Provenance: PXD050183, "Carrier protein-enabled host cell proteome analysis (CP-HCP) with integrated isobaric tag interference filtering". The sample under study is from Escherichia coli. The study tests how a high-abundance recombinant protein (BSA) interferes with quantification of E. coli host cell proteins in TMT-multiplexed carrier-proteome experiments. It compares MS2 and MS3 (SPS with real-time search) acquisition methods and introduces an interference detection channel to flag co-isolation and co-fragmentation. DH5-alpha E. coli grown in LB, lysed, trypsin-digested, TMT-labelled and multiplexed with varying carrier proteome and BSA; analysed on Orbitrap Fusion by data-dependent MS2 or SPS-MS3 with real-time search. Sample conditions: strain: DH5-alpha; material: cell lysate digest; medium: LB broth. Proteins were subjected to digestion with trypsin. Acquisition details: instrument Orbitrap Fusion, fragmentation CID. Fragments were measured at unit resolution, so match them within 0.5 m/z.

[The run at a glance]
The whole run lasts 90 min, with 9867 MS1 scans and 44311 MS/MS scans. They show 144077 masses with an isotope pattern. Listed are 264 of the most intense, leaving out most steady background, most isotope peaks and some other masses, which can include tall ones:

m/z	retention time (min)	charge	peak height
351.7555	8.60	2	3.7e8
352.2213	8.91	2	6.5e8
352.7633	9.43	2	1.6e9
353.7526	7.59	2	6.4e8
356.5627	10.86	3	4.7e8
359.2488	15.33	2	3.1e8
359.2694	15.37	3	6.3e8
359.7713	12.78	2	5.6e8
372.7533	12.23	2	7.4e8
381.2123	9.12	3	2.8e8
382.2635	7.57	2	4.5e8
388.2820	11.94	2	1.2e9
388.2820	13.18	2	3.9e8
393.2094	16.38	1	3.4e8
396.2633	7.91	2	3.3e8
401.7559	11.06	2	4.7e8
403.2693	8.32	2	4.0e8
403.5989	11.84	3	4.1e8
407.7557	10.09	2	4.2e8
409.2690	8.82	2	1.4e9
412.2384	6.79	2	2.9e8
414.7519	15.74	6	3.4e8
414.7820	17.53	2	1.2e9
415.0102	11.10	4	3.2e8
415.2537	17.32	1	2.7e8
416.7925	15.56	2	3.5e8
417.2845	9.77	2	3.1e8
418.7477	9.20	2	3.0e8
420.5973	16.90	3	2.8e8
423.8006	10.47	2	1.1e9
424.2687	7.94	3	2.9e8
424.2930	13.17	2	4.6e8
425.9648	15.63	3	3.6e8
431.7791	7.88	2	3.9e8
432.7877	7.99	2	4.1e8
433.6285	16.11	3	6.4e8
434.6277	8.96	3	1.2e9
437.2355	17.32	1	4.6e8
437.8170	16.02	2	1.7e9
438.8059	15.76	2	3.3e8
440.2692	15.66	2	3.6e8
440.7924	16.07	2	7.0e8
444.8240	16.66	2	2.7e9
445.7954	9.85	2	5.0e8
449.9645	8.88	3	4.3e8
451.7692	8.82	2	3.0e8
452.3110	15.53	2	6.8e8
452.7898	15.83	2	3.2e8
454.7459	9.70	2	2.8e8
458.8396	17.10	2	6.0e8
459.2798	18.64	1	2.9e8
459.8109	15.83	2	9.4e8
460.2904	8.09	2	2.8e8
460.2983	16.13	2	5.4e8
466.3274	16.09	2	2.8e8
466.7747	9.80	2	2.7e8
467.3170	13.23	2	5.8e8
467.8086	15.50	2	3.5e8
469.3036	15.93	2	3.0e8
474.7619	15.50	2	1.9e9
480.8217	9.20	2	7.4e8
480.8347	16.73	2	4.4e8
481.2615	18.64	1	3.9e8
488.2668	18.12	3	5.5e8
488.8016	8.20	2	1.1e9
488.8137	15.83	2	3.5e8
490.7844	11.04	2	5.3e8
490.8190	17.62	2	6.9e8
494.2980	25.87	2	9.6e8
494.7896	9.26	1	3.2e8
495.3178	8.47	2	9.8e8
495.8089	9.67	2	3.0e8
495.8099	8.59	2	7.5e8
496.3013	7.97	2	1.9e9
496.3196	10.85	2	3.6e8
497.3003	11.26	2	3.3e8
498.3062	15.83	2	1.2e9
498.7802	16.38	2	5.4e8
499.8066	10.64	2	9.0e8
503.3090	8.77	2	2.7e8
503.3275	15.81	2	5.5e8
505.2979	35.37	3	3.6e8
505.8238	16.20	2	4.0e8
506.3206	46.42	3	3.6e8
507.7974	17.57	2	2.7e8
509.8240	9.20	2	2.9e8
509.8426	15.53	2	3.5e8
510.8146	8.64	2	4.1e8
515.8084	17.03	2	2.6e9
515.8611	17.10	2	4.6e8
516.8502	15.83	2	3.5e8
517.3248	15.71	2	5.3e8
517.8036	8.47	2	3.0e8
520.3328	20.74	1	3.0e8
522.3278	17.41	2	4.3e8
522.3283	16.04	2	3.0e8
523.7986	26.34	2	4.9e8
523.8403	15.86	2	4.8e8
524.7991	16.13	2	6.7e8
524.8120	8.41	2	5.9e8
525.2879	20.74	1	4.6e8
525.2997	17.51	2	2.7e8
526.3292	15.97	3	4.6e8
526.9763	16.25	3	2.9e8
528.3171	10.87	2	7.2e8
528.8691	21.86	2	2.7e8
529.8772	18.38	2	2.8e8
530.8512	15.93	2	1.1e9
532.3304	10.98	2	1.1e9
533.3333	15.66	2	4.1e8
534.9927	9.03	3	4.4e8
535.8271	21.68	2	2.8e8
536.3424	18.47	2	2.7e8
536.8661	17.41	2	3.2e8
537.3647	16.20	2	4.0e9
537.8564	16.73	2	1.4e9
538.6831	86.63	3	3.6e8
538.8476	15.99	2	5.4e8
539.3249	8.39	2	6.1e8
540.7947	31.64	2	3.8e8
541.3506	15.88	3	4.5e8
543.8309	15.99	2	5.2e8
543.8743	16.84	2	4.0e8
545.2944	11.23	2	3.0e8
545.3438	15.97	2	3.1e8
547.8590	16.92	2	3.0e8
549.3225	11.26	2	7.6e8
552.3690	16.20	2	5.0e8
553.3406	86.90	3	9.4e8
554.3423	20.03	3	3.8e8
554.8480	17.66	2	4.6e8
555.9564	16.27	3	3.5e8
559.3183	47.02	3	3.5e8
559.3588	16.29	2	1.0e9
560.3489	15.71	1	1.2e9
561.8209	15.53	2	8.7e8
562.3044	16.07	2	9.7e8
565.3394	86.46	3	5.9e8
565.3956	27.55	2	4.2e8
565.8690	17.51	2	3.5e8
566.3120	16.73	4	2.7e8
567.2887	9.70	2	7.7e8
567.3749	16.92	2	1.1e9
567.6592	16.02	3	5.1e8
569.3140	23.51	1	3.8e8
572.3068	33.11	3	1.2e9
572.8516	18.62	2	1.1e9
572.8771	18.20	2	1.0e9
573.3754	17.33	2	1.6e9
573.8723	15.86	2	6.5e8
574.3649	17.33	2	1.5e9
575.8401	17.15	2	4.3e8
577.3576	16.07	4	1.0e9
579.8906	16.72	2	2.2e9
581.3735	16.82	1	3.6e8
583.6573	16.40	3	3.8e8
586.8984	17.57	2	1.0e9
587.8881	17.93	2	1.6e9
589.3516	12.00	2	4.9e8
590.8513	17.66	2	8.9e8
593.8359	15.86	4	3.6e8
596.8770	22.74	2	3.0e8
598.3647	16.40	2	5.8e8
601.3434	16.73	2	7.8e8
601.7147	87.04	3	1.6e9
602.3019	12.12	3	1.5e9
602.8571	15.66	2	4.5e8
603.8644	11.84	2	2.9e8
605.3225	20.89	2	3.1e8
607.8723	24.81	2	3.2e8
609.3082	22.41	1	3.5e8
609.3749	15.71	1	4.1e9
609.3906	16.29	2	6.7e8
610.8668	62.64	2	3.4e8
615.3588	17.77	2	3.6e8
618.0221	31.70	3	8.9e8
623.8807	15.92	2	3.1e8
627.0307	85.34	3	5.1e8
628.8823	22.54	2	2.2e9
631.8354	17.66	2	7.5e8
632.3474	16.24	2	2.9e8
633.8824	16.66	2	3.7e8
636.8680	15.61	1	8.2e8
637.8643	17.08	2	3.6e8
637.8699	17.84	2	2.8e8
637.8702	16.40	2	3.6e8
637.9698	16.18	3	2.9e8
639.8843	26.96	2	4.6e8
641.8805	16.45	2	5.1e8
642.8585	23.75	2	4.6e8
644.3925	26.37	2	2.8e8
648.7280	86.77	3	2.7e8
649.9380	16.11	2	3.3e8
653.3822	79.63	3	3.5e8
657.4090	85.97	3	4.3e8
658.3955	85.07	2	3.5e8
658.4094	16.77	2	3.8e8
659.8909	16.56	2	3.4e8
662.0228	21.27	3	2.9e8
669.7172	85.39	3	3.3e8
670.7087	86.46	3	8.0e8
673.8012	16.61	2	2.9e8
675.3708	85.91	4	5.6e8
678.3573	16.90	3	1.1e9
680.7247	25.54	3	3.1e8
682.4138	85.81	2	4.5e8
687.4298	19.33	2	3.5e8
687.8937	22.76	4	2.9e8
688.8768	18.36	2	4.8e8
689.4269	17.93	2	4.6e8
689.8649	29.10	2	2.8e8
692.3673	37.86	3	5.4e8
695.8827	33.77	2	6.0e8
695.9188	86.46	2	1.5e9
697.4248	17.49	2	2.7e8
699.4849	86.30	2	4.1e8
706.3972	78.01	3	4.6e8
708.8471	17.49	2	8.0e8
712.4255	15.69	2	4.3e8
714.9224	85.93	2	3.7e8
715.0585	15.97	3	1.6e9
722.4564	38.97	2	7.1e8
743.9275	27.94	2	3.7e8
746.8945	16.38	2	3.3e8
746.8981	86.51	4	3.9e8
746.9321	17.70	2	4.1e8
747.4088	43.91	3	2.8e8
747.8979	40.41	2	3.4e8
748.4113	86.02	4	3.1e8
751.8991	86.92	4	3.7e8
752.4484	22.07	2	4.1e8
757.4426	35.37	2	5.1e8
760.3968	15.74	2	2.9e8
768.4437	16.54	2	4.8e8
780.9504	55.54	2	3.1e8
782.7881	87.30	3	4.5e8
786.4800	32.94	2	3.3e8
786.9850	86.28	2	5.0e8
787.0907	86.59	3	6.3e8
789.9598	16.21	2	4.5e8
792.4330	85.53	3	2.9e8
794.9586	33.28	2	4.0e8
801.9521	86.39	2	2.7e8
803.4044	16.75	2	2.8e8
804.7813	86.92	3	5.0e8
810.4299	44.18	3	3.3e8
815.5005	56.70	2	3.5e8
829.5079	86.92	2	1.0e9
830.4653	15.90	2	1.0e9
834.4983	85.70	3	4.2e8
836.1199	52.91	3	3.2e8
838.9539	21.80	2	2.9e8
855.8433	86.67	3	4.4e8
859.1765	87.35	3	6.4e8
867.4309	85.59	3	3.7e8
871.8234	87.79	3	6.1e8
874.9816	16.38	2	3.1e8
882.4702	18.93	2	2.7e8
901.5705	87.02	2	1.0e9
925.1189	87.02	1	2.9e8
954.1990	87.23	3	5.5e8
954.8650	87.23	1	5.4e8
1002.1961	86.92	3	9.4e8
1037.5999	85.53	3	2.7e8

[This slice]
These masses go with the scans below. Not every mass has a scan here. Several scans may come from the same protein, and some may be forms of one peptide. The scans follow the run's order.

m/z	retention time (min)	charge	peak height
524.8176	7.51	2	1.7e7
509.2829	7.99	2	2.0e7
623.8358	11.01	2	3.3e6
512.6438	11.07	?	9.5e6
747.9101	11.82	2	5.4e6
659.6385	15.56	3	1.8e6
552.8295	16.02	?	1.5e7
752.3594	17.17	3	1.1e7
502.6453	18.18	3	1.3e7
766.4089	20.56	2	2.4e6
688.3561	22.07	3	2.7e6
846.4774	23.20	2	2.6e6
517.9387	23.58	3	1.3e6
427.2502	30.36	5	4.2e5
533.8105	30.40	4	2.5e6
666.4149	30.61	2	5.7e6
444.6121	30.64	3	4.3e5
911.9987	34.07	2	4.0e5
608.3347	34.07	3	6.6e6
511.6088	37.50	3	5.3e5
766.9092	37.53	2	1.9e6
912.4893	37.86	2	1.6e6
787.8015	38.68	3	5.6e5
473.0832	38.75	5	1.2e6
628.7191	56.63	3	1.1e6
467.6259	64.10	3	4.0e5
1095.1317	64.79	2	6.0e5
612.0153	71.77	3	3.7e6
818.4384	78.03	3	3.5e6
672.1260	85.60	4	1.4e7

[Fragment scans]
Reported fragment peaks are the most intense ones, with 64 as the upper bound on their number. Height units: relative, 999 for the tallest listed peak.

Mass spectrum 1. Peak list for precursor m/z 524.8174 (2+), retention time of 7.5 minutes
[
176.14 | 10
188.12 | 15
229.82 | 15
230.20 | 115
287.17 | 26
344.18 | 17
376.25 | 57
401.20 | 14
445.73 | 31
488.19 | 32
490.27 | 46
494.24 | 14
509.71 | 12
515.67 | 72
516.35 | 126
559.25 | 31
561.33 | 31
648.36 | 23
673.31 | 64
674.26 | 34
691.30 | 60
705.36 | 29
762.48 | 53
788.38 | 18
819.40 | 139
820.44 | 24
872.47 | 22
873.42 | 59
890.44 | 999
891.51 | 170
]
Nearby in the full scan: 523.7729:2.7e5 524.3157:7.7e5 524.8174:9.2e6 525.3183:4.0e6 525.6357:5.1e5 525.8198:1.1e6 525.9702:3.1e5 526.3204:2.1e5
Peptide matches: {"[+229.1629]-GGGSANK[+229.1629]": "very strong"}
Source protein: Fumarate hydratase class I, aerobic (fumA, Q8X4P8) (or a close relative)
Interpreted peaks: b6 at 673.31; y1 at 376.25; y6 at 762.48; y2 at 490.27; b6 isotope at 674.26; b4 at 488.19; b5 at 559.25; y3 at 561.33; y5 at 705.36; b1 at 287.17; y4 at 648.36; b2 at 344.18; b3 at 401.20

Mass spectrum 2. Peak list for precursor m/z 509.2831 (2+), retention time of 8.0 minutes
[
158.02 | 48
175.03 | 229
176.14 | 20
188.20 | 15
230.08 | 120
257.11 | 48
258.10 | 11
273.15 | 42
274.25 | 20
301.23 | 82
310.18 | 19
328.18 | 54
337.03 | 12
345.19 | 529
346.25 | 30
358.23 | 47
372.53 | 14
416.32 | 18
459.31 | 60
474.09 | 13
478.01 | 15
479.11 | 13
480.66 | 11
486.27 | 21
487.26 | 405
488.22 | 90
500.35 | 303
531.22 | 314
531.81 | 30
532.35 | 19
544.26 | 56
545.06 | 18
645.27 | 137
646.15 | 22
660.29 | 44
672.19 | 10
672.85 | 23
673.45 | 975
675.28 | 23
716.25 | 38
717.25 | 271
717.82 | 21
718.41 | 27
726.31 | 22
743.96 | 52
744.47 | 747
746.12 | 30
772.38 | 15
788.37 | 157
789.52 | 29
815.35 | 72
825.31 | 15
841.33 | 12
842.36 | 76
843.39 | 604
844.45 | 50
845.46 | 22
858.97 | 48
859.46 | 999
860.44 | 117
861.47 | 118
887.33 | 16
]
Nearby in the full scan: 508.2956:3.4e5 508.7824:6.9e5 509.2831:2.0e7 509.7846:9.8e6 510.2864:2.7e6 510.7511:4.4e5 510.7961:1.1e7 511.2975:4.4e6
Peptide matches: {"[+229.1629]-AGEGEAVR": "very strong"}
Source protein: Fumarate hydratase class I, aerobic (fumA, Q8X4P8)
Interpreted peaks: b5 at 673.45; b6 at 744.47; b7 at 843.39; y3 at 345.19; b3 at 487.26; y5 at 531.22; precursor-H2O^2 at 500.35; y7 at 717.25; y1 at 175.03; a5 at 645.27; b3 isotope at 488.22; b1 at 301.23; a3 at 459.31; b4 at 544.26; y3-NH3 at 328.18; b7 isotope at 844.45; y1-NH3 at 158.02; b2 at 358.23; y6 at 660.29; a1 at 273.15; b6-H2O at 726.31; b4 isotope at 545.06

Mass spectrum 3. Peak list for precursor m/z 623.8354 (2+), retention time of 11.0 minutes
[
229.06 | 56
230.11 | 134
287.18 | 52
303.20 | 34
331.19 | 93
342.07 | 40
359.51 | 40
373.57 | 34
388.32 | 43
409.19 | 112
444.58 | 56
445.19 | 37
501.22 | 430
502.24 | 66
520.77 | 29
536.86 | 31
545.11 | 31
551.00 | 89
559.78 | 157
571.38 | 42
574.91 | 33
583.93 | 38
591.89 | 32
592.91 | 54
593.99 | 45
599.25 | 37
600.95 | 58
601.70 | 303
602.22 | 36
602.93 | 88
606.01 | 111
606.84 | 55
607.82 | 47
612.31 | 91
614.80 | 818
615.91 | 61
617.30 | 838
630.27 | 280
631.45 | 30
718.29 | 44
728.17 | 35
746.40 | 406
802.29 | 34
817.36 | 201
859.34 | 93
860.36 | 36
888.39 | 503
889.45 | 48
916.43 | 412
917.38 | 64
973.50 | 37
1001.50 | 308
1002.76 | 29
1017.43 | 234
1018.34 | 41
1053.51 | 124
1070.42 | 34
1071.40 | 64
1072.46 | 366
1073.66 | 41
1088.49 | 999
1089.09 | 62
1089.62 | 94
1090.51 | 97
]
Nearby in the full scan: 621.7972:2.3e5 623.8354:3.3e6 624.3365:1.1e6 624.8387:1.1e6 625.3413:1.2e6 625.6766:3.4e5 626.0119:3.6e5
Peptide matches: {"[+229.1629]-TGGGDEAALAR": "very strong"}
Source protein: Fumarate hydratase class I, aerobic (fumA, Q8X4P8)
Interpreted peaks: b5 at 617.30; precursor-H2O^2 at 614.80; b8 at 888.39; y5 at 501.22; y10 at 916.43; b6 at 746.40; b10 at 1072.46; b9 at 1001.50; y6 at 630.27; b7 at 817.36; b1 at 331.19; y9 at 859.34; y6-H2O at 612.31; b4 at 502.24; y10 isotope at 917.38; y2-NH3 at 229.06; b8 isotope at 889.45; a6 at 718.29; b2 at 388.32; b10 isotope at 1073.66; b5-H2O at 599.25; b3 at 445.19; a9 at 973.50; a1 at 303.20; y8 at 802.29; y6 isotope at 631.45

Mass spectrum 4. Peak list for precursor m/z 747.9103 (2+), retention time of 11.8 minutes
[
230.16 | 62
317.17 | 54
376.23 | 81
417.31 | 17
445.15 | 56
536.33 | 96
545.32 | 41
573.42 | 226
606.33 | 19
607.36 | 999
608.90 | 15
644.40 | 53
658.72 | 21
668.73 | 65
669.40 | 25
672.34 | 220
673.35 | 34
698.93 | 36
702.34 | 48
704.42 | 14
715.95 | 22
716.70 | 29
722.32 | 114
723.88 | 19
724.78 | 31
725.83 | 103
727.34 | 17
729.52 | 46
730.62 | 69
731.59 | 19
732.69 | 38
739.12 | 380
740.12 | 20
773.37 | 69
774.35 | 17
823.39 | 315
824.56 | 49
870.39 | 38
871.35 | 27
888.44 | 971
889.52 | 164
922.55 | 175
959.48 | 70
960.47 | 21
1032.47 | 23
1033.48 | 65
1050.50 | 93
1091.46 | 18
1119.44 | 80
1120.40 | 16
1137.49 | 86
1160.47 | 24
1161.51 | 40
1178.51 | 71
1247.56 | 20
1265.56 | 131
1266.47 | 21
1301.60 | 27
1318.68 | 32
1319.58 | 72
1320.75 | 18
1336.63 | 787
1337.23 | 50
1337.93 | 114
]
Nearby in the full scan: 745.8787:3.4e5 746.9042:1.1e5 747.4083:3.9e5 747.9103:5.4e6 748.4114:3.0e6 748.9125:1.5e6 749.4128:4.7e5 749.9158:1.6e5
Peptide matches: {"[+229.1629]-SQQVTDAC[+57.0215]K[+229.1629]": "very strong"}
Source protein: Fumarate hydratase class I, aerobic (fumA, Q8X4P8)
Interpreted peaks: y3 at 607.36; b6 at 888.44; precursor-H2O^2 at 739.12; y5 at 823.39; b3 at 573.42; b4 at 672.34; y6 at 922.55; b6 isotope at 889.52; y4 at 722.32; y2 at 536.33; y7 at 1050.50; y1 at 376.23; b8 at 1119.44; y8 at 1178.51; b7 at 959.48; b5 at 773.37; y7-NH3 at 1033.48; b2 at 445.15; b1 at 317.17; a4 at 644.40; y5 isotope at 824.56; a3 at 545.32; y8-NH3 at 1161.51; b6-H2O at 870.39; b4 isotope at 673.35; y8-H2O at 1160.47; y7-H2O at 1032.47; b7 isotope at 960.47; a2 at 417.31; b5 isotope at 774.35; b8 isotope at 1120.40

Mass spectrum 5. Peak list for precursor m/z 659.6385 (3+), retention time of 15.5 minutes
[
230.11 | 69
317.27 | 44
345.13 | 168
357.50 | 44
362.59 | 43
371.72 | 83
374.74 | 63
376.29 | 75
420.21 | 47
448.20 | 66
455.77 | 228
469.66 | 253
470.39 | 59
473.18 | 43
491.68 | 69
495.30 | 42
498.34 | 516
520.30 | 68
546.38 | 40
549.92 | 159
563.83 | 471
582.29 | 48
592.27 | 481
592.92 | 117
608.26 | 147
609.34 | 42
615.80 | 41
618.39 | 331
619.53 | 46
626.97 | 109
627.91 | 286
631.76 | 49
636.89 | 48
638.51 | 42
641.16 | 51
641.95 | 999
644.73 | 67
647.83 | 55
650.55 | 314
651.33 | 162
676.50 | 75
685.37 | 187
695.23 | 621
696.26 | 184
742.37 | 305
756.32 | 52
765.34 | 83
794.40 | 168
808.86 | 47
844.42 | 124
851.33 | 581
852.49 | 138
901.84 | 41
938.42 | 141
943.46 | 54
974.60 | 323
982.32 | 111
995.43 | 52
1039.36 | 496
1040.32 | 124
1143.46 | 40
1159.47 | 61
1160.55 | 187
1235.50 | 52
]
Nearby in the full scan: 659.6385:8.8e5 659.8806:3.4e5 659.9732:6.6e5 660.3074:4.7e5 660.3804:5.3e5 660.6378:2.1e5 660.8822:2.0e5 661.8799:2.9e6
Peptide matches: {"[+229.1629]-HGASC[+57.0215]PVGMGVSC[+57.0215]SADR": "very strong"}
Source protein: Fumarate hydratase class I, aerobic (fumA, Q8X4P8) (or a close relative)
Interpreted peaks: b11^2 at 641.95; y6 at 695.23; y8 at 851.33; b8^2 at 498.34; y10 at 1039.36; b10^2 at 592.27; b9^2 at 563.83; y12^2 at 618.39; b5 at 742.37; b7^2 at 469.66; b12^2 at 685.37; y6 isotope at 696.26; y7 at 794.40; y5 at 608.26; b7 at 938.42; y8 isotope at 852.49; b15^2 at 844.42; y10 isotope at 1040.32; y9 at 982.32; b5^2 at 371.72; b13^2 at 765.34; y9^2 at 491.68; y10^2 at 520.30; y4 at 448.20; b8 at 995.43; y12 at 1235.50; b13-H2O^2 at 756.32; b4 at 582.29; b14^2 at 808.86; b6^2 at 420.21; b3 at 495.30; b16^2 at 901.84

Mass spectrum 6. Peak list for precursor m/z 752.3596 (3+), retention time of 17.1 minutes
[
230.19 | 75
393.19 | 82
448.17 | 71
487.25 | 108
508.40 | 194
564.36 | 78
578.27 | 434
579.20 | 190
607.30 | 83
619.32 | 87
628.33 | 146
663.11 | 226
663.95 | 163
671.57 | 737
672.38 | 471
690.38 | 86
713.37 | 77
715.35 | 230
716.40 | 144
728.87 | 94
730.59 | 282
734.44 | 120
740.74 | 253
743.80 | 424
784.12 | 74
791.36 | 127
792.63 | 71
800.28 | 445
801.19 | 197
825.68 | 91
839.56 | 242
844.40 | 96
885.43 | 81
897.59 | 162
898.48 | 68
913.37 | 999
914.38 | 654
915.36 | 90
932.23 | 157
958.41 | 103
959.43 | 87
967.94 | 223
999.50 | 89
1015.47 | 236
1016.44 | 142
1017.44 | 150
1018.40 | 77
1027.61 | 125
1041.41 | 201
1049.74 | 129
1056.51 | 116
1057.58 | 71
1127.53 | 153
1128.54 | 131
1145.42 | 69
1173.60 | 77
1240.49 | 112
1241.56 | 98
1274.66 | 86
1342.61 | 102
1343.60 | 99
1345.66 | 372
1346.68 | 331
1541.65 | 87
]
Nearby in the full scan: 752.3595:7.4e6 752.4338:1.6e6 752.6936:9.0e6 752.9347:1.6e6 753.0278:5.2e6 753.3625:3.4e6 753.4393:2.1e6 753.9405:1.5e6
Peptide matches: {"[+229.1629]-YYDELPTEGNEHGQAFR": "very strong"}
Source protein: Fumarate hydratase class I, aerobic (fumA, Q8X4P8) (or a close relative)
Interpreted peaks: b5 at 913.37; y12^2 at 671.57; b5 isotope at 914.38; b4 at 800.28; y5 at 578.27; b12^2 at 839.56; y9 at 1015.47; y6 at 715.35; b15^2 at 967.94; b16^2 at 1041.41; b4 isotope at 801.19; y9^2 at 508.40; y5 isotope at 579.20; y16^2 or b14^2 at 932.23; y9 isotope at 1016.44; b8 at 1240.49; y8 at 958.41; y12 at 1342.61; y12 isotope at 1343.60; b8 isotope at 1241.56; y7 at 844.40; y3 or b1 at 393.19; a5 at 885.43

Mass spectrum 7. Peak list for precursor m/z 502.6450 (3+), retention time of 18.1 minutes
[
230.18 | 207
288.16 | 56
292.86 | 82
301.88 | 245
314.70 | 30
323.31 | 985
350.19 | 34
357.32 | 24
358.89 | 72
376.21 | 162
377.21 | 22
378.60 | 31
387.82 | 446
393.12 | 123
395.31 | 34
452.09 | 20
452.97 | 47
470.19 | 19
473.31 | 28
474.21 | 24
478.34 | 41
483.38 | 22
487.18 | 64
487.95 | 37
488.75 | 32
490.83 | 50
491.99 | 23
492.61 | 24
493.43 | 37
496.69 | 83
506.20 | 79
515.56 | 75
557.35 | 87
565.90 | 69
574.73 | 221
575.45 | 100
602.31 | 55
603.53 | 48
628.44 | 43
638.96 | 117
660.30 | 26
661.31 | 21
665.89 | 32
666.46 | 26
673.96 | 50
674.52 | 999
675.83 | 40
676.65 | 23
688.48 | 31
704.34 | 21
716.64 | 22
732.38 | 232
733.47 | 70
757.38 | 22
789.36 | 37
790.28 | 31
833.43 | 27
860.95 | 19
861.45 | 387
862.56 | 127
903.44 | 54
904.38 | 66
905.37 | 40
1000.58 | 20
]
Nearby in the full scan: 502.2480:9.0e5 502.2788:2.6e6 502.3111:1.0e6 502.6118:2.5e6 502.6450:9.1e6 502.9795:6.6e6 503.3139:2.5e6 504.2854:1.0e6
Peptide matches: {"[+229.1629]-YIPEELRK[+229.1629]": "very strong"}
Source protein: Fumarate hydratase class I, aerobic (fumA, Q8X4P8)
Interpreted peaks: y3^2 at 323.31; y4^2 at 387.82; b5 at 861.45; y5^3 at 301.88; b4 at 732.38; y1 at 376.21; b5 isotope at 862.56; b1 at 393.12; a3 at 575.45; precursor-H2O^3 at 496.69; b2 at 506.20; b4 isotope at 733.47; b7^2 at 565.90; y5 at 903.44; a2 at 478.34; y1 isotope at 377.21; y6 at 1000.58

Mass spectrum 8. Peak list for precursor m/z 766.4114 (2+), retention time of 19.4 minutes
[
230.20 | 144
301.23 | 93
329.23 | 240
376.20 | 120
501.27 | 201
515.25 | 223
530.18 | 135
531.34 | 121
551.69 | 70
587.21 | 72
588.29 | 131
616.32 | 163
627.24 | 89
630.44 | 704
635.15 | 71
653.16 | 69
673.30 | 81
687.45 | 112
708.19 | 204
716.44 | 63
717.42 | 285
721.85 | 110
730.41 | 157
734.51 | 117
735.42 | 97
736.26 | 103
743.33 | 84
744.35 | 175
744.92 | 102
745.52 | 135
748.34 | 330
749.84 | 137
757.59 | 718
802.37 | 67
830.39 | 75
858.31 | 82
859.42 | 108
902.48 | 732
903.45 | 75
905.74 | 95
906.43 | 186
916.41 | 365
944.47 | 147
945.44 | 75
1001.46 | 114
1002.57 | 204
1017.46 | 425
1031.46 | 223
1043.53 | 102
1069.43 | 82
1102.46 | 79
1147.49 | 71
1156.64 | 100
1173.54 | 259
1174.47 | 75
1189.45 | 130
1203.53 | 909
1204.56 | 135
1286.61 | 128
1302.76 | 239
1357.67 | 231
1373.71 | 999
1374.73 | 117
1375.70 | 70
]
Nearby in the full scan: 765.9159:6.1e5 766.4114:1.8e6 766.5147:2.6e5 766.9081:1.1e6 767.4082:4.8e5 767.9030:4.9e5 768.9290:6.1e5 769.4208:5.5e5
Relative to scan 3, this peptide measures about 285.15 Da heavier. Recurring here: that scan's y5, y6, y8, y9 and y10. Moved by the same mass: that scan's b1 to 616.32 (b3 here), b2 to 673.30 (b4 here), b3 to 730.41 (b5 here), b5 to 902.48 (b7 here), b6 to 1031.46 (b8 here).
Peptide matches: {"[+229.1629]-VWTGGGDEAALAR": "very strong"}
Source protein: Fumarate hydratase class I, aerobic (fumA, Q8X4P8)
Interpreted peaks: y12 at 1203.53; b7 at 902.48; precursor-H2O^2 at 757.59; y6 at 630.44; y11 at 1017.46; y10 at 916.41; b10 at 1173.54; b1 at 329.23; b12 at 1357.67; b8 at 1031.46; b2 at 515.25; y5 at 501.27; b3 at 616.32; b5 at 730.41; y12 isotope at 1204.56; a3 at 588.29; b11 at 1286.61; y9 at 859.42; a1 at 301.23; b4 at 673.30; b9 at 1102.46; b10 isotope at 1174.47; b7 isotope at 903.45; y8 at 802.37

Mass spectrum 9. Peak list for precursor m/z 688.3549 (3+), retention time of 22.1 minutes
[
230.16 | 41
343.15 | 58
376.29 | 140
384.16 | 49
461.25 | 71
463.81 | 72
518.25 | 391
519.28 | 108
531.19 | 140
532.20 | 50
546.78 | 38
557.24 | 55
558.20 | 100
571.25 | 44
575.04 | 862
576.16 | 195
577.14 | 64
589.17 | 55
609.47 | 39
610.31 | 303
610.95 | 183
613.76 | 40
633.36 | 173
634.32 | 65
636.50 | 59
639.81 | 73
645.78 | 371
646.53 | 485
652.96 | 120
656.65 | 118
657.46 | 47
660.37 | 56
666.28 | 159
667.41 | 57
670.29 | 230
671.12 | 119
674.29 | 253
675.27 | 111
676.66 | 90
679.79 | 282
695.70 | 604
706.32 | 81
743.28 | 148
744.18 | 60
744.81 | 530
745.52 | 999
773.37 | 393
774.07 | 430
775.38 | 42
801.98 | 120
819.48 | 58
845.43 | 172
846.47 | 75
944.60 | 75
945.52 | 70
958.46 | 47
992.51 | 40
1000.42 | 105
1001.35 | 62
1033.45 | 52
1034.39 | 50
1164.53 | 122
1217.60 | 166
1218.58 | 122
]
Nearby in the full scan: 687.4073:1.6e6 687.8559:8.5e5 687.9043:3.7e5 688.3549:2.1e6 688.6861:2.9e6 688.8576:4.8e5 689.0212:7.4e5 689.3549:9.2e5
Peptide matches: {"[+229.1629]-GESAPTTAFGAAVVGGDNGR": "strong"}
Source protein: Outer membrane protein assembly factor BamB (bamB, P77774)
Interpreted peaks: y16^2 at 745.52; b10^2 or y6 at 575.04; b13^2 at 695.70; b14^2 at 744.81; y14^2 at 646.53; y8 at 773.37; y5 at 518.25; b12^2 at 645.78; b11^2 at 610.31; y7 at 674.29; a7 at 845.43; b16^2 at 801.98; y7 isotope at 675.27; y5 isotope at 519.28; y6-NH3 at 558.20; b8 at 944.60; y4 at 461.25

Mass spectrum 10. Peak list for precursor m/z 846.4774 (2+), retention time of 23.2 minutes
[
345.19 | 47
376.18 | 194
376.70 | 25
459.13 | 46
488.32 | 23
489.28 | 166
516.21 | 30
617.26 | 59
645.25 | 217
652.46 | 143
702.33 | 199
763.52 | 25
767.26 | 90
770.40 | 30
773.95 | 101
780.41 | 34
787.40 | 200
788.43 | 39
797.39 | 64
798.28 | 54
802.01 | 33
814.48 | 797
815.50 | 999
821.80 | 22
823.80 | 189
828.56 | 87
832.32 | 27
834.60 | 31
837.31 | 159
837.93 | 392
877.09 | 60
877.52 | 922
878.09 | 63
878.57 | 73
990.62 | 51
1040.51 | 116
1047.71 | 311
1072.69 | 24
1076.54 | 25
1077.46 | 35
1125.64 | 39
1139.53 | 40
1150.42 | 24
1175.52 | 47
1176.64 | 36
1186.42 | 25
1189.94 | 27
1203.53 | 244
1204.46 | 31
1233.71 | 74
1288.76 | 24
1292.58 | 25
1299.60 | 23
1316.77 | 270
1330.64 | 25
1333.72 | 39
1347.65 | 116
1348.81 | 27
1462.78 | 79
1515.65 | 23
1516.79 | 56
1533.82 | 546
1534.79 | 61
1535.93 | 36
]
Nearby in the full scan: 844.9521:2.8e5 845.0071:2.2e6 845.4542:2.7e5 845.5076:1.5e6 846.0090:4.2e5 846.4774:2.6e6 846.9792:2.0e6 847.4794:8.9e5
Peptide matches: {"[+229.1629]-DNGEGLPQYIK[+229.1629]": "very strong"}
Source protein: Fumarate hydratase class I, aerobic (fumA, Q8X4P8)
Interpreted peaks: b6 at 815.50; y5 at 877.52; precursor-H2O^2 at 837.93; y7 at 1047.71; b10 at 1316.77; b9 at 1203.53; b4 at 645.25; a6 at 787.40; b5 at 702.33; y1 at 376.18; y2 at 489.28; y3 at 652.46; b8 at 1040.51; y10 at 1347.65; y9 at 1233.71; b6-H2O at 797.39; y6 at 990.62; b1 at 345.19; b2 at 459.13; y4 at 780.41; b9 isotope at 1204.46; b3 at 516.21; y10 isotope at 1348.81; y4-NH3 at 763.52; y10-NH3 at 1330.64; b9-NH3 at 1186.42; a10 at 1288.76; a3 at 488.32; b10-NH3 at 1299.60

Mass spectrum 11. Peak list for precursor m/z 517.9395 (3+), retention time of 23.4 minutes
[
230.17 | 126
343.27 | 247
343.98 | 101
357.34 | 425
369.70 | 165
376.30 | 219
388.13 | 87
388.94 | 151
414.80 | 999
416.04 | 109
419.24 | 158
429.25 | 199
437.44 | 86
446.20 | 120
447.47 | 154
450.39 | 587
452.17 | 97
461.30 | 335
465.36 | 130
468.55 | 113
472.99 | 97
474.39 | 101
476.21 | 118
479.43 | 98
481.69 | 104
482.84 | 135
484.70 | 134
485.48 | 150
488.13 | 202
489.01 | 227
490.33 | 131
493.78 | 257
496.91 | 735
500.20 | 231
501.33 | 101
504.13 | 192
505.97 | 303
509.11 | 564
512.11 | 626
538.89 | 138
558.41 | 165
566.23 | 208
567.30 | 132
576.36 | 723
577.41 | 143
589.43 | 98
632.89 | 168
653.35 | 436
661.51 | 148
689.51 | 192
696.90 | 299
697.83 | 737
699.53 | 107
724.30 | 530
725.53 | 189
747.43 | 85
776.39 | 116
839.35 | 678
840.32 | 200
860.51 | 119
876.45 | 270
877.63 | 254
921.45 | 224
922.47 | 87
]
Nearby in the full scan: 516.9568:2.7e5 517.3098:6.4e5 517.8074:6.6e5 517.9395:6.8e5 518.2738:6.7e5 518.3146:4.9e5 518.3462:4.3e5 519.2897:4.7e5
Peptide matches: {"[+229.1629]-QAFHDASFMLR": "very strong"}
Source protein: Fumarate hydratase class I, aerobic (fumA, Q8X4P8) (or a close relative)
Interpreted peaks: b5^2 at 414.80; b3 at 576.36; y7 at 839.35; precursor-H2O^3 at 512.11; b6^2 at 450.39; y6 at 724.30; y5 at 653.35; b4^2 at 357.34; b7^2 at 493.78; y4 at 566.23; y7 isotope at 840.32; b2 at 429.25; b10^2 at 689.51; b9^2 at 632.89; y3 at 419.24; b3 isotope at 577.41

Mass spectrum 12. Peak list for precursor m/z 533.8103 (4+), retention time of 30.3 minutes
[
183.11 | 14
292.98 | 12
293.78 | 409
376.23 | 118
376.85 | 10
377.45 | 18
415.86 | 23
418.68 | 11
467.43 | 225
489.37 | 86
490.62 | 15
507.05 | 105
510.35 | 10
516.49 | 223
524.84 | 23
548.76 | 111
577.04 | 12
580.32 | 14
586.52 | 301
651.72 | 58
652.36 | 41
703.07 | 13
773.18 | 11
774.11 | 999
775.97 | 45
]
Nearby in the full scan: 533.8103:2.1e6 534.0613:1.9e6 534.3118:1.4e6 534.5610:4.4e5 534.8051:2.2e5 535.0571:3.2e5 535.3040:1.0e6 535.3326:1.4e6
Peptide matches: {"SNK[+229.1629]PFHYQAPFPLK[+229.1629]": "strong"}
Source protein: Fumarate hydratase class I, aerobic (fumA, Q8X4P8)
Interpreted peaks: b11^2 at 774.11; y3^2 at 293.78; y3 at 586.52; b10^3 at 467.43; b11^3 at 516.49; y1 at 376.23; b12^3 at 548.76; y7-NH3^2 at 507.05; y2 at 489.37; b9^2 at 651.72; y5^2 at 415.86

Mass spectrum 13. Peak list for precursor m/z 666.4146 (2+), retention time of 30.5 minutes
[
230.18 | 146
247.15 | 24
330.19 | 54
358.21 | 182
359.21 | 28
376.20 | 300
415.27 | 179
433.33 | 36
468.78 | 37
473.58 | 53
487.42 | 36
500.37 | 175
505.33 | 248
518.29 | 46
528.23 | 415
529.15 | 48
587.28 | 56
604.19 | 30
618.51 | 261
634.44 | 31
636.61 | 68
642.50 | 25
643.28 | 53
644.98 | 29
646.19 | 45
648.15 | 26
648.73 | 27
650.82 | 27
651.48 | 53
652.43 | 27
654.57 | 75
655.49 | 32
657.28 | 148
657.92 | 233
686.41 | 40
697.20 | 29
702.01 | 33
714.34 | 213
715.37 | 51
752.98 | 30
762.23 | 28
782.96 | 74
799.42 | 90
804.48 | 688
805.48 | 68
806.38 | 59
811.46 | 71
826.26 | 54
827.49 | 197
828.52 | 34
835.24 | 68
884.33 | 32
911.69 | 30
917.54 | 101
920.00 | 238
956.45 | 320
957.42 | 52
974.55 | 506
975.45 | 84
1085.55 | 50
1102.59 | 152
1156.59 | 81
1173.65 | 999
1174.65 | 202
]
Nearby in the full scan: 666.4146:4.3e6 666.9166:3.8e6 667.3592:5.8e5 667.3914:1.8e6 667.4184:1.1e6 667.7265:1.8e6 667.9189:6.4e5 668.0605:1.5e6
Peptide matches: {"[+229.1629]-QGIWIEK[+229.1629]": "very strong"}
Source protein: Fumarate hydratase class I, aerobic (fumA, Q8X4P8)
Interpreted peaks: y4 at 804.48; y6 at 974.55; b3 at 528.23; b6 at 956.45; y1 at 376.20; y3 at 618.51; y2 at 505.33; b4 at 714.34; b5 at 827.49; b1 at 358.21; b2 at 415.27; a3 at 500.37; precursor-H2O^2 at 657.28; y5 at 917.54; y6 isotope at 975.45; y4 isotope at 805.48; a1 at 330.19; b6 isotope at 957.42; b4 isotope at 715.37; b3 isotope at 529.15; a4 at 686.41; b5 isotope at 828.52

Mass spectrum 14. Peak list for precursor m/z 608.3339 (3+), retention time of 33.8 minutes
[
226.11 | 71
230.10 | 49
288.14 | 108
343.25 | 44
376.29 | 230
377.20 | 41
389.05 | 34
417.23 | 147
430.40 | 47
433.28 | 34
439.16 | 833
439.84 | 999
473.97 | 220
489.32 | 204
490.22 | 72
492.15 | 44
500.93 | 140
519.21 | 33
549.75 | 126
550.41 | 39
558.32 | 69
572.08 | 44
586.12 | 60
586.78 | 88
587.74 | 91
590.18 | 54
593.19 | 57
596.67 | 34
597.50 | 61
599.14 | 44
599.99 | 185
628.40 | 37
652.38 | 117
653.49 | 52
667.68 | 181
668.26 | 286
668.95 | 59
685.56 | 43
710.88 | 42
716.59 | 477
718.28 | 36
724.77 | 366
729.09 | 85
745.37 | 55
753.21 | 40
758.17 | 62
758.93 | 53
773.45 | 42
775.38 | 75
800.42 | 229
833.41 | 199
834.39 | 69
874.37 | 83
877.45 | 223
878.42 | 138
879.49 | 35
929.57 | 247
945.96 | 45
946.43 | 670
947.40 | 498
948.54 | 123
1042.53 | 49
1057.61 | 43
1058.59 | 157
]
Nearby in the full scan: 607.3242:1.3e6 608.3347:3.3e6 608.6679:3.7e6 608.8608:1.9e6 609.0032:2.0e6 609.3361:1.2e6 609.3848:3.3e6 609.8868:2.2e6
Against scan 10, this peptide measures about 131.04 Da heavier. The peaks in common include scan 10's y1, y2, y3 and y5. Moved by the same mass: scan 10's b2 to 590.18 (b3 here), b5 to 833.41 (b6 here), b6 to 946.43 (b7 here).
Peptide matches: {"[+229.1629]-MDNGEGLPQYIK[+229.1629]": "very strong"}
Source protein: Fumarate hydratase class I, aerobic (fumA, Q8X4P8)
Interpreted peaks: y5^2 at 439.16; b7 at 946.43; b7 isotope at 947.40; b11^2 at 724.77; b10^2 at 668.26; y1 at 376.29; y5 at 877.45; b7^2 at 473.97; y2 at 489.32; b6 at 833.41; b6^2 at 417.23; y5 isotope at 878.42; y3 at 652.38; b9^2 at 586.78; y2 isotope at 490.22; b6 isotope at 834.39; b3 at 590.18; y3 isotope at 653.49; y1 isotope at 377.20

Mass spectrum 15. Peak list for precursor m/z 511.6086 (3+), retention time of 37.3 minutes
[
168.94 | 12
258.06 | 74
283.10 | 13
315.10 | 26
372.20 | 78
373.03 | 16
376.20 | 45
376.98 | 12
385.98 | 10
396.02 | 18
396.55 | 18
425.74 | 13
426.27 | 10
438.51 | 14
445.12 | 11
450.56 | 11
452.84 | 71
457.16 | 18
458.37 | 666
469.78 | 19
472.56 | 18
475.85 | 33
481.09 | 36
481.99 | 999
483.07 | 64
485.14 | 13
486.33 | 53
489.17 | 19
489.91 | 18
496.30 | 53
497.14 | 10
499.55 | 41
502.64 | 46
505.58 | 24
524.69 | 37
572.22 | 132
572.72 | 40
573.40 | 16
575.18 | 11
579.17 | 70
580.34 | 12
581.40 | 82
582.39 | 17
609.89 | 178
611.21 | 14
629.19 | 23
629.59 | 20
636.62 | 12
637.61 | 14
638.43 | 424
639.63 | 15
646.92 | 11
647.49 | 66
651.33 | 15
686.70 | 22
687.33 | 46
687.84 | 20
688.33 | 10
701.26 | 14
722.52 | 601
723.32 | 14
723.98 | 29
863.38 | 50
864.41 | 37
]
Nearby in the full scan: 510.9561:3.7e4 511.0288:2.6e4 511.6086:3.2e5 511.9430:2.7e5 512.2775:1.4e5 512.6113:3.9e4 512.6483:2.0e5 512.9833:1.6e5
Peptide matches: {"[+229.1629]-HGGFYLGSIGGPAA": "very strong"}
Source protein: Fumarate hydratase class I, aerobic (fumA, Q8X4P8) (or a close relative)
Interpreted peaks: b13^2 at 722.52; b11^2 at 638.43; b10^2 at 609.89; y7 at 572.22; b9^2 at 581.40; y5 at 372.20; y3 at 258.06; b6^2 at 452.84; b8^2 at 524.69; y4 at 315.10; y8 at 629.19; b12^2 at 686.70; y5 isotope at 373.03

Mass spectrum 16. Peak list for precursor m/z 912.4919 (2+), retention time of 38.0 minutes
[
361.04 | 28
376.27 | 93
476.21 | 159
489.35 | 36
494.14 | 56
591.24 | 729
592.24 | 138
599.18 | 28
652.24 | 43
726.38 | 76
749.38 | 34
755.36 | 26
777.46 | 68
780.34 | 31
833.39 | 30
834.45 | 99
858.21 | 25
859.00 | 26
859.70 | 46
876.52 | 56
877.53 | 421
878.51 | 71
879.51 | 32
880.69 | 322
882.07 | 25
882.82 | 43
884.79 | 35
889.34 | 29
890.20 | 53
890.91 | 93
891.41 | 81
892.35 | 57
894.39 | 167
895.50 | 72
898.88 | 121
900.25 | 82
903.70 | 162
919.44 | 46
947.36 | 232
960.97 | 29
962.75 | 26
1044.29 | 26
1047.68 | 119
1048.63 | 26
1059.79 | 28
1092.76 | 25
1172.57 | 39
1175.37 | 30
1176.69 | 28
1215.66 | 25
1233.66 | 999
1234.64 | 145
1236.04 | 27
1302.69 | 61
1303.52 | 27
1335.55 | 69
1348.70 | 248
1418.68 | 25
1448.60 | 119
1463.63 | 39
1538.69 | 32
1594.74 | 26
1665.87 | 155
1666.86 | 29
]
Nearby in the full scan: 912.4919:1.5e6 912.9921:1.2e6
Compared with scan 14, this peptide measures about 0.99 Da heavier. Shared peaks include that scan's y1, y2 and y5.
Peptide matches: {"[+229.1629]-MDN[+0.9840]GEGLPQYIK[+229.1629]": "very strong"}
Source protein: Fumarate hydratase class I, aerobic (fumA, Q8X4P8)
Interpreted peaks: y9 at 1233.66; b3 at 591.24; y5 at 877.53; y10 at 1348.70; b7 at 947.36; precursor-H2O^2 at 903.70; b2 at 476.21; y9 isotope at 1234.64; b3 isotope at 592.24; y7 at 1047.68; b11 at 1448.60; b6 at 834.45; y1 at 376.27; y5 isotope at 878.51; b10 at 1335.55; a7 at 919.44; b9 at 1172.57; y11 at 1463.63; y2 at 489.35; a5 at 749.38; y4 at 780.34; b1 at 361.04; y8 at 1176.69; y7 isotope at 1048.63; y9-H2O at 1215.66

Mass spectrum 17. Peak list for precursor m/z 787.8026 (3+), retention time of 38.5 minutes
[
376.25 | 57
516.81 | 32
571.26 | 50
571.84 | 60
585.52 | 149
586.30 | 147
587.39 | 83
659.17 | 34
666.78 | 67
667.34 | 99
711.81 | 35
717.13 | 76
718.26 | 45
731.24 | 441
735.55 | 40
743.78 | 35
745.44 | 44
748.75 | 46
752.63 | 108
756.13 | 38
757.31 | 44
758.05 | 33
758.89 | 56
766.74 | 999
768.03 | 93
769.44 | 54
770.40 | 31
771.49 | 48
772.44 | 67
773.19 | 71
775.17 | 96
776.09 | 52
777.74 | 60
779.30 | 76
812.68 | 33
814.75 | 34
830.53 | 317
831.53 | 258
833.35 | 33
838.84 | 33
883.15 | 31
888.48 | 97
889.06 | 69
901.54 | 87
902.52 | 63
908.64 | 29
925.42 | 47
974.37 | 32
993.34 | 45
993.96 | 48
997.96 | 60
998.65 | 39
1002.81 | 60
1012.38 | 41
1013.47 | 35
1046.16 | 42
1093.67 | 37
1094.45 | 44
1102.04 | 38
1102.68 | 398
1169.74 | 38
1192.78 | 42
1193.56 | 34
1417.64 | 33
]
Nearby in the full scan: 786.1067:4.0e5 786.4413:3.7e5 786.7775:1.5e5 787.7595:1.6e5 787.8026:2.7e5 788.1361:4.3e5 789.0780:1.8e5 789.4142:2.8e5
Relative to scan 12, this peptide measures about 229.17 Da heavier. Shared peaks include that scan's y1. Moved by the same mass, divided by the ion's charge: that scan's b9^2 to 766.74, b11^2 to 888.48.
Peptide matches: {"[+229.1629]-SNK[+229.1629]PFHYQAPFPLK[+229.1629]": "very strong"}
Source protein: Fumarate hydratase class I, aerobic (fumA, Q8X4P8)
Interpreted peaks: b9^2 at 766.74; b8^2 at 731.24; y5 at 830.53; b6^2 at 585.52; b7^2 at 667.34; b11^2 at 888.48; y6 at 901.54; y6 isotope at 902.52; y1 at 376.25; b3-NH3 at 771.49; y8 at 1192.78; b6 at 1169.74

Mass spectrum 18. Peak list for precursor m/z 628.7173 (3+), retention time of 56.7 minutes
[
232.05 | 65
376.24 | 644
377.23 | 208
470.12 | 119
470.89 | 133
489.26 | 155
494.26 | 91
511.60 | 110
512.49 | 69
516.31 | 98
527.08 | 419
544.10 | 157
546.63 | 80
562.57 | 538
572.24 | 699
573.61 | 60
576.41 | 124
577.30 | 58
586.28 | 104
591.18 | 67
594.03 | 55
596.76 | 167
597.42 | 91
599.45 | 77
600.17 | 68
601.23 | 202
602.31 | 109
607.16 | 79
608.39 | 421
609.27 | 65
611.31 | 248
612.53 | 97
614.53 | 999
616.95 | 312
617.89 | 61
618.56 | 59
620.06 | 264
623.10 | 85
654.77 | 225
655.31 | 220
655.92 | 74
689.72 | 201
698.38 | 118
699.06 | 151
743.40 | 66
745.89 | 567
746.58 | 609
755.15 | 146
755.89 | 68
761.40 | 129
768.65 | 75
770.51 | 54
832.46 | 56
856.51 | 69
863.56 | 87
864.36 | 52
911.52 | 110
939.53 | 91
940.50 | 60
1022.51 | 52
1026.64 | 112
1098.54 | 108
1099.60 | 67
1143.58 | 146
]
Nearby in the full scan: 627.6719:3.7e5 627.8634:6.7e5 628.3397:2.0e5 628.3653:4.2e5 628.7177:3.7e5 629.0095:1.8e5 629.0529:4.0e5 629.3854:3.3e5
Peptide matches: {"[+229.1629]-GSIGGPAAVLAQGSIK[+229.1629]": "very strong"}
Source protein: Fumarate hydratase class I, aerobic (fumA, Q8X4P8)
Interpreted peaks: y1 at 376.24; b15-H2O^2 at 745.89; b11^2 at 562.57; b10^2 at 527.08; b13^2 at 654.77; y1 isotope at 377.23; b5 at 601.23; y2 at 489.26; b15^2 at 755.15; y5 at 761.40; y3 at 576.41; b9^2 at 470.12; b6 at 698.38; b9 at 939.53; y14^2 at 755.89; y5-H2O at 743.40; b9 isotope at 940.50; y3 isotope at 577.30; y6 at 832.46; y10^2 at 594.03

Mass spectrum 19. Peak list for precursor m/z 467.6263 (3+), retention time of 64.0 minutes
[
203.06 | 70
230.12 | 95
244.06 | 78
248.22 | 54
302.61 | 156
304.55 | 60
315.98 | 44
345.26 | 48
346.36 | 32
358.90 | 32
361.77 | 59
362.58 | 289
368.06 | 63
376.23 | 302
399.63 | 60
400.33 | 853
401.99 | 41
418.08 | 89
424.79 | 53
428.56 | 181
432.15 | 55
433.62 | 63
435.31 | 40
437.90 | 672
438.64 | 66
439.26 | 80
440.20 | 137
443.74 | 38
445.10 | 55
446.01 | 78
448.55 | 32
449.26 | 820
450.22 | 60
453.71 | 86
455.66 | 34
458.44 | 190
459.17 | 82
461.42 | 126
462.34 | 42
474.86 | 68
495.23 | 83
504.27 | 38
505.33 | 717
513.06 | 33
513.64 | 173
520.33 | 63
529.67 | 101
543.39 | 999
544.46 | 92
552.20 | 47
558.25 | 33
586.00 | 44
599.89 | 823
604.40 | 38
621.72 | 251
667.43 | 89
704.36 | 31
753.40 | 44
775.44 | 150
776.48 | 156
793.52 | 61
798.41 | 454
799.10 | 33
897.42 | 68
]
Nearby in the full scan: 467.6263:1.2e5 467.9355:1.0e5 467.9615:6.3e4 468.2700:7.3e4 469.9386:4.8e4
Peptide matches: no peptide assigned

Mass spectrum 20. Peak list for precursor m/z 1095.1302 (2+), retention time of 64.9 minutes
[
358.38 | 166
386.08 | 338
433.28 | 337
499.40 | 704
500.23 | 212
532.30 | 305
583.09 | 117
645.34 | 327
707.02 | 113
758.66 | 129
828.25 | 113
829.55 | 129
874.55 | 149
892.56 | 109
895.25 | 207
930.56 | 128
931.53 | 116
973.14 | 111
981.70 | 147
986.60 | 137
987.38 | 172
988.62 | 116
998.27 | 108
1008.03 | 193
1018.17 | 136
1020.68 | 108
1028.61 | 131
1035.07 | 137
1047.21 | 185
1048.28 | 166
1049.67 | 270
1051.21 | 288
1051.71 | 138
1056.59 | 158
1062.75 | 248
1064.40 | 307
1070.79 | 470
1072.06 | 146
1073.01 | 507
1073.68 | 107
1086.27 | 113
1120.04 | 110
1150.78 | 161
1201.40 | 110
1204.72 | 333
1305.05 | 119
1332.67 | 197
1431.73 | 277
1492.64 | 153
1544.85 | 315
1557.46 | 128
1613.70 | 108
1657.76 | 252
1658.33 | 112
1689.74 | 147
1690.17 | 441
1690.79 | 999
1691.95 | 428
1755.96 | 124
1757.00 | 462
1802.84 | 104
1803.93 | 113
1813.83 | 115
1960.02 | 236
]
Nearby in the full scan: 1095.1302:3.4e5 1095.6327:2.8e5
Peptide matches: {"[+229.1629]-GVLPTC[+57.0215]Q[+0.9840]DTGTAIIVGK[+229.1629]": "moderate"}
Source protein: Fumarate hydratase class I, aerobic (fumA, Q8X4P8) (or a close relative), if the peptide is right
Interpreted peaks: y14 at 1690.79; b3 at 499.40; b15 at 1757.00; y14 isotope at 1691.95; b2 at 386.08; y2 at 433.28; y4 at 645.34; b13 at 1544.85; y3 at 532.30; b12 at 1431.73; b14 at 1657.76; b3 isotope at 500.23; y11 at 1332.67; y12 at 1492.64; b7 at 986.60; y5 at 758.66; y6 at 829.55; y7 at 930.56; b16 at 1813.83; y15 at 1803.93; precursor-H2O^2 at 1086.27

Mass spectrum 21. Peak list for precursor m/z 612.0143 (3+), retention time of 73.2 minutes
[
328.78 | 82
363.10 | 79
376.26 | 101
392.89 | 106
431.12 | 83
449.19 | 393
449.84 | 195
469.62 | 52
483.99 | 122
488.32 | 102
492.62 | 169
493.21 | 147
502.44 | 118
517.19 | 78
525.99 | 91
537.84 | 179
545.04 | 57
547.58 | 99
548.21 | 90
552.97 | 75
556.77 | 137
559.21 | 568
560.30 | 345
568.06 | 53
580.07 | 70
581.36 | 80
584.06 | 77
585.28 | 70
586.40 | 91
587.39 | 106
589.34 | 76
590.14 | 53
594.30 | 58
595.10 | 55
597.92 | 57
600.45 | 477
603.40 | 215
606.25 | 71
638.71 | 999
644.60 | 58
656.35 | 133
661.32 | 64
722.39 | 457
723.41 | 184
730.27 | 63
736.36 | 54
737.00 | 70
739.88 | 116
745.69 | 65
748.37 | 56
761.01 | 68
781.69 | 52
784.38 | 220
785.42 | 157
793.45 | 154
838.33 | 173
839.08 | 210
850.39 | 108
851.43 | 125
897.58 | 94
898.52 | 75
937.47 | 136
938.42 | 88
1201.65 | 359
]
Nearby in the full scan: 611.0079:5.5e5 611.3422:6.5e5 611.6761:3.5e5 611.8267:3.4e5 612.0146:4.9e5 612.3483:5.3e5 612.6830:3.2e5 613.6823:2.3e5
Peptide matches: {"[+229.1629]-EILAQLSQYPVSTR": "very strong"}
Source protein: Fumarate hydratase class I, aerobic (fumA, Q8X4P8) (or a close relative)
Interpreted peaks: b9^2 at 638.71; y5 at 559.21; y6 at 722.39; b6^2 at 449.19; b5 at 784.38; y6 isotope at 723.41; b7^2 at 492.62; b8^2 at 556.77; y8 at 937.47; b4 at 656.35; y7 at 850.39; b6 at 897.58; y9^2 at 525.99; y8 isotope at 938.42; y3 at 363.10; b11^2 at 736.36

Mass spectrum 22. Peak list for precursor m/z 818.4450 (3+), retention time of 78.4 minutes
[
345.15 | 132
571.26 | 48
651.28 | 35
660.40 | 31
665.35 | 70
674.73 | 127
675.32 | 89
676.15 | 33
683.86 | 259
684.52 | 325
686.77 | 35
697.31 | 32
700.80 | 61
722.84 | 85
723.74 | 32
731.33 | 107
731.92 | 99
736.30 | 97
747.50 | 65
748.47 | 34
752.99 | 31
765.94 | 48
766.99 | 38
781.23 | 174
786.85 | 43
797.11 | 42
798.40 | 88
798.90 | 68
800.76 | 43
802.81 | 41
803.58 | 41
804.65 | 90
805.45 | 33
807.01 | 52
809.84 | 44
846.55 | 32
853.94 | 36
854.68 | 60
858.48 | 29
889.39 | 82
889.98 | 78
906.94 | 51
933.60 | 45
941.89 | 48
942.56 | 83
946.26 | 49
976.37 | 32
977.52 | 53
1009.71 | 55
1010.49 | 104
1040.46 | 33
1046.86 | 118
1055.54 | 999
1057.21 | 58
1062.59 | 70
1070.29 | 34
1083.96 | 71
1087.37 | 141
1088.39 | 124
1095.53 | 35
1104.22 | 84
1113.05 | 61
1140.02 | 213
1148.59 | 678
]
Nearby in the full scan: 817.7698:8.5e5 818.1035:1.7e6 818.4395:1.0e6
Peptide matches: {"[+229.1629]-DPEASENDK[+229.1629]YVALQFLR": "very strong"}
Source protein: Fumarate hydratase class I, aerobic (fumA, Q8X4P8) (or a close relative)
Interpreted peaks: y16^2 at 1055.54; y9^2 at 683.86; b16^2 at 1140.02; b8 at 1087.37; b1 at 345.15; b14^2 at 1010.49; b10^2 at 804.65; y11^2 at 798.40; b9^2 at 722.84; b12^2 at 889.39; y6 at 747.50; y8 at 1009.71; b3 at 571.26; y6 isotope at 748.47; y7 at 846.55; b6 at 858.48

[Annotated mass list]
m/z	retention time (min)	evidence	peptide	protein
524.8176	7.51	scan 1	[+229.1629]-GGGSANK[+229.1629]	fumA (or a close relative)
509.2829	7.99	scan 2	[+229.1629]-AGEGEAVR	fumA
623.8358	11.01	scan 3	[+229.1629]-TGGGDEAALAR	fumA
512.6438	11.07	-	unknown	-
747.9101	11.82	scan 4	[+229.1629]-SQQVTDAC[+57.0215]K[+229.1629]	fumA
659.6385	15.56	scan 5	[+229.1629]-HGASC[+57.0215]PVGMGVSC[+57.0215]SADR	fumA (or a close relative)
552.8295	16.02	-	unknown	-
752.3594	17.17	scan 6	[+229.1629]-YYDELPTEGNEHGQAFR	fumA (or a close relative)
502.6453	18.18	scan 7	[+229.1629]-YIPEELRK[+229.1629]	fumA
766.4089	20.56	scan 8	[+229.1629]-VWTGGGDEAALAR	fumA
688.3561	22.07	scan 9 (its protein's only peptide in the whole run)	[+229.1629]-GESAPTTAFGAAVVGGDNGR	bamB (rests on one peptide)
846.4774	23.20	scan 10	[+229.1629]-DNGEGLPQYIK[+229.1629]	fumA
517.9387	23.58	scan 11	[+229.1629]-QAFHDASFMLR	fumA (or a close relative)
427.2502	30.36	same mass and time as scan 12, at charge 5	SNK[+229.1629]PFHYQAPFPLK[+229.1629]	fumA
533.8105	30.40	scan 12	SNK[+229.1629]PFHYQAPFPLK[+229.1629]	fumA
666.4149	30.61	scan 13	[+229.1629]-QGIWIEK[+229.1629]	fumA
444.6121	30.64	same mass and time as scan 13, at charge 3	[+229.1629]-QGIWIEK[+229.1629]	fumA
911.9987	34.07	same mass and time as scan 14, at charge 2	[+229.1629]-MDNGEGLPQYIK[+229.1629]	fumA
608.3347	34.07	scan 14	[+229.1629]-MDNGEGLPQYIK[+229.1629]	fumA
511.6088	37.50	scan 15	[+229.1629]-HGGFYLGSIGGPAA	fumA (or a close relative)
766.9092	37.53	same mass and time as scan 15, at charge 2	[+229.1629]-HGGFYLGSIGGPAA	fumA (or a close relative)
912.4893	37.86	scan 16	[+229.1629]-MDN[+0.9840]GEGLPQYIK[+229.1629]	fumA
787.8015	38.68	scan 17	[+229.1629]-SNK[+229.1629]PFHYQAPFPLK[+229.1629]	fumA
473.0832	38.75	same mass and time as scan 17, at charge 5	[+229.1629]-SNK[+229.1629]PFHYQAPFPLK[+229.1629]	fumA
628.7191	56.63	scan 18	[+229.1629]-GSIGGPAAVLAQGSIK[+229.1629]	fumA
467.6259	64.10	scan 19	unknown	-
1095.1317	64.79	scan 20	[+229.1629]-GVLPTC[+57.0215]Q[+0.9840]DTGTAIIVGK[+229.1629] (uncertain)	fumA (or a close relative), if the peptide is right
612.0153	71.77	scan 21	[+229.1629]-EILAQLSQYPVSTR	fumA (or a close relative)
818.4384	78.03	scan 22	[+229.1629]-DPEASENDK[+229.1629]YVALQFLR	fumA (or a close relative)
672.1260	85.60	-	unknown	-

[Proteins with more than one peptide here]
- Scans 1, 2, 3, 4, 5, 6, 7, 8, 10, 11, 12, 13, 14, 15, 16, 17, 18, 21 and 22: 17 peptides of Fumarate hydratase class I, aerobic (fumA, Q8X4P8). These scans cover residues 2-15, 53-63, 76-92, 121-133, 186-192, 252-268, 306-322, 331-337, 345-360, 369-382, 404-415, 467-475 and 477-498 of its 548 residues. 7 of the peptides could also come from a close relative. Scan 20 may belong here too.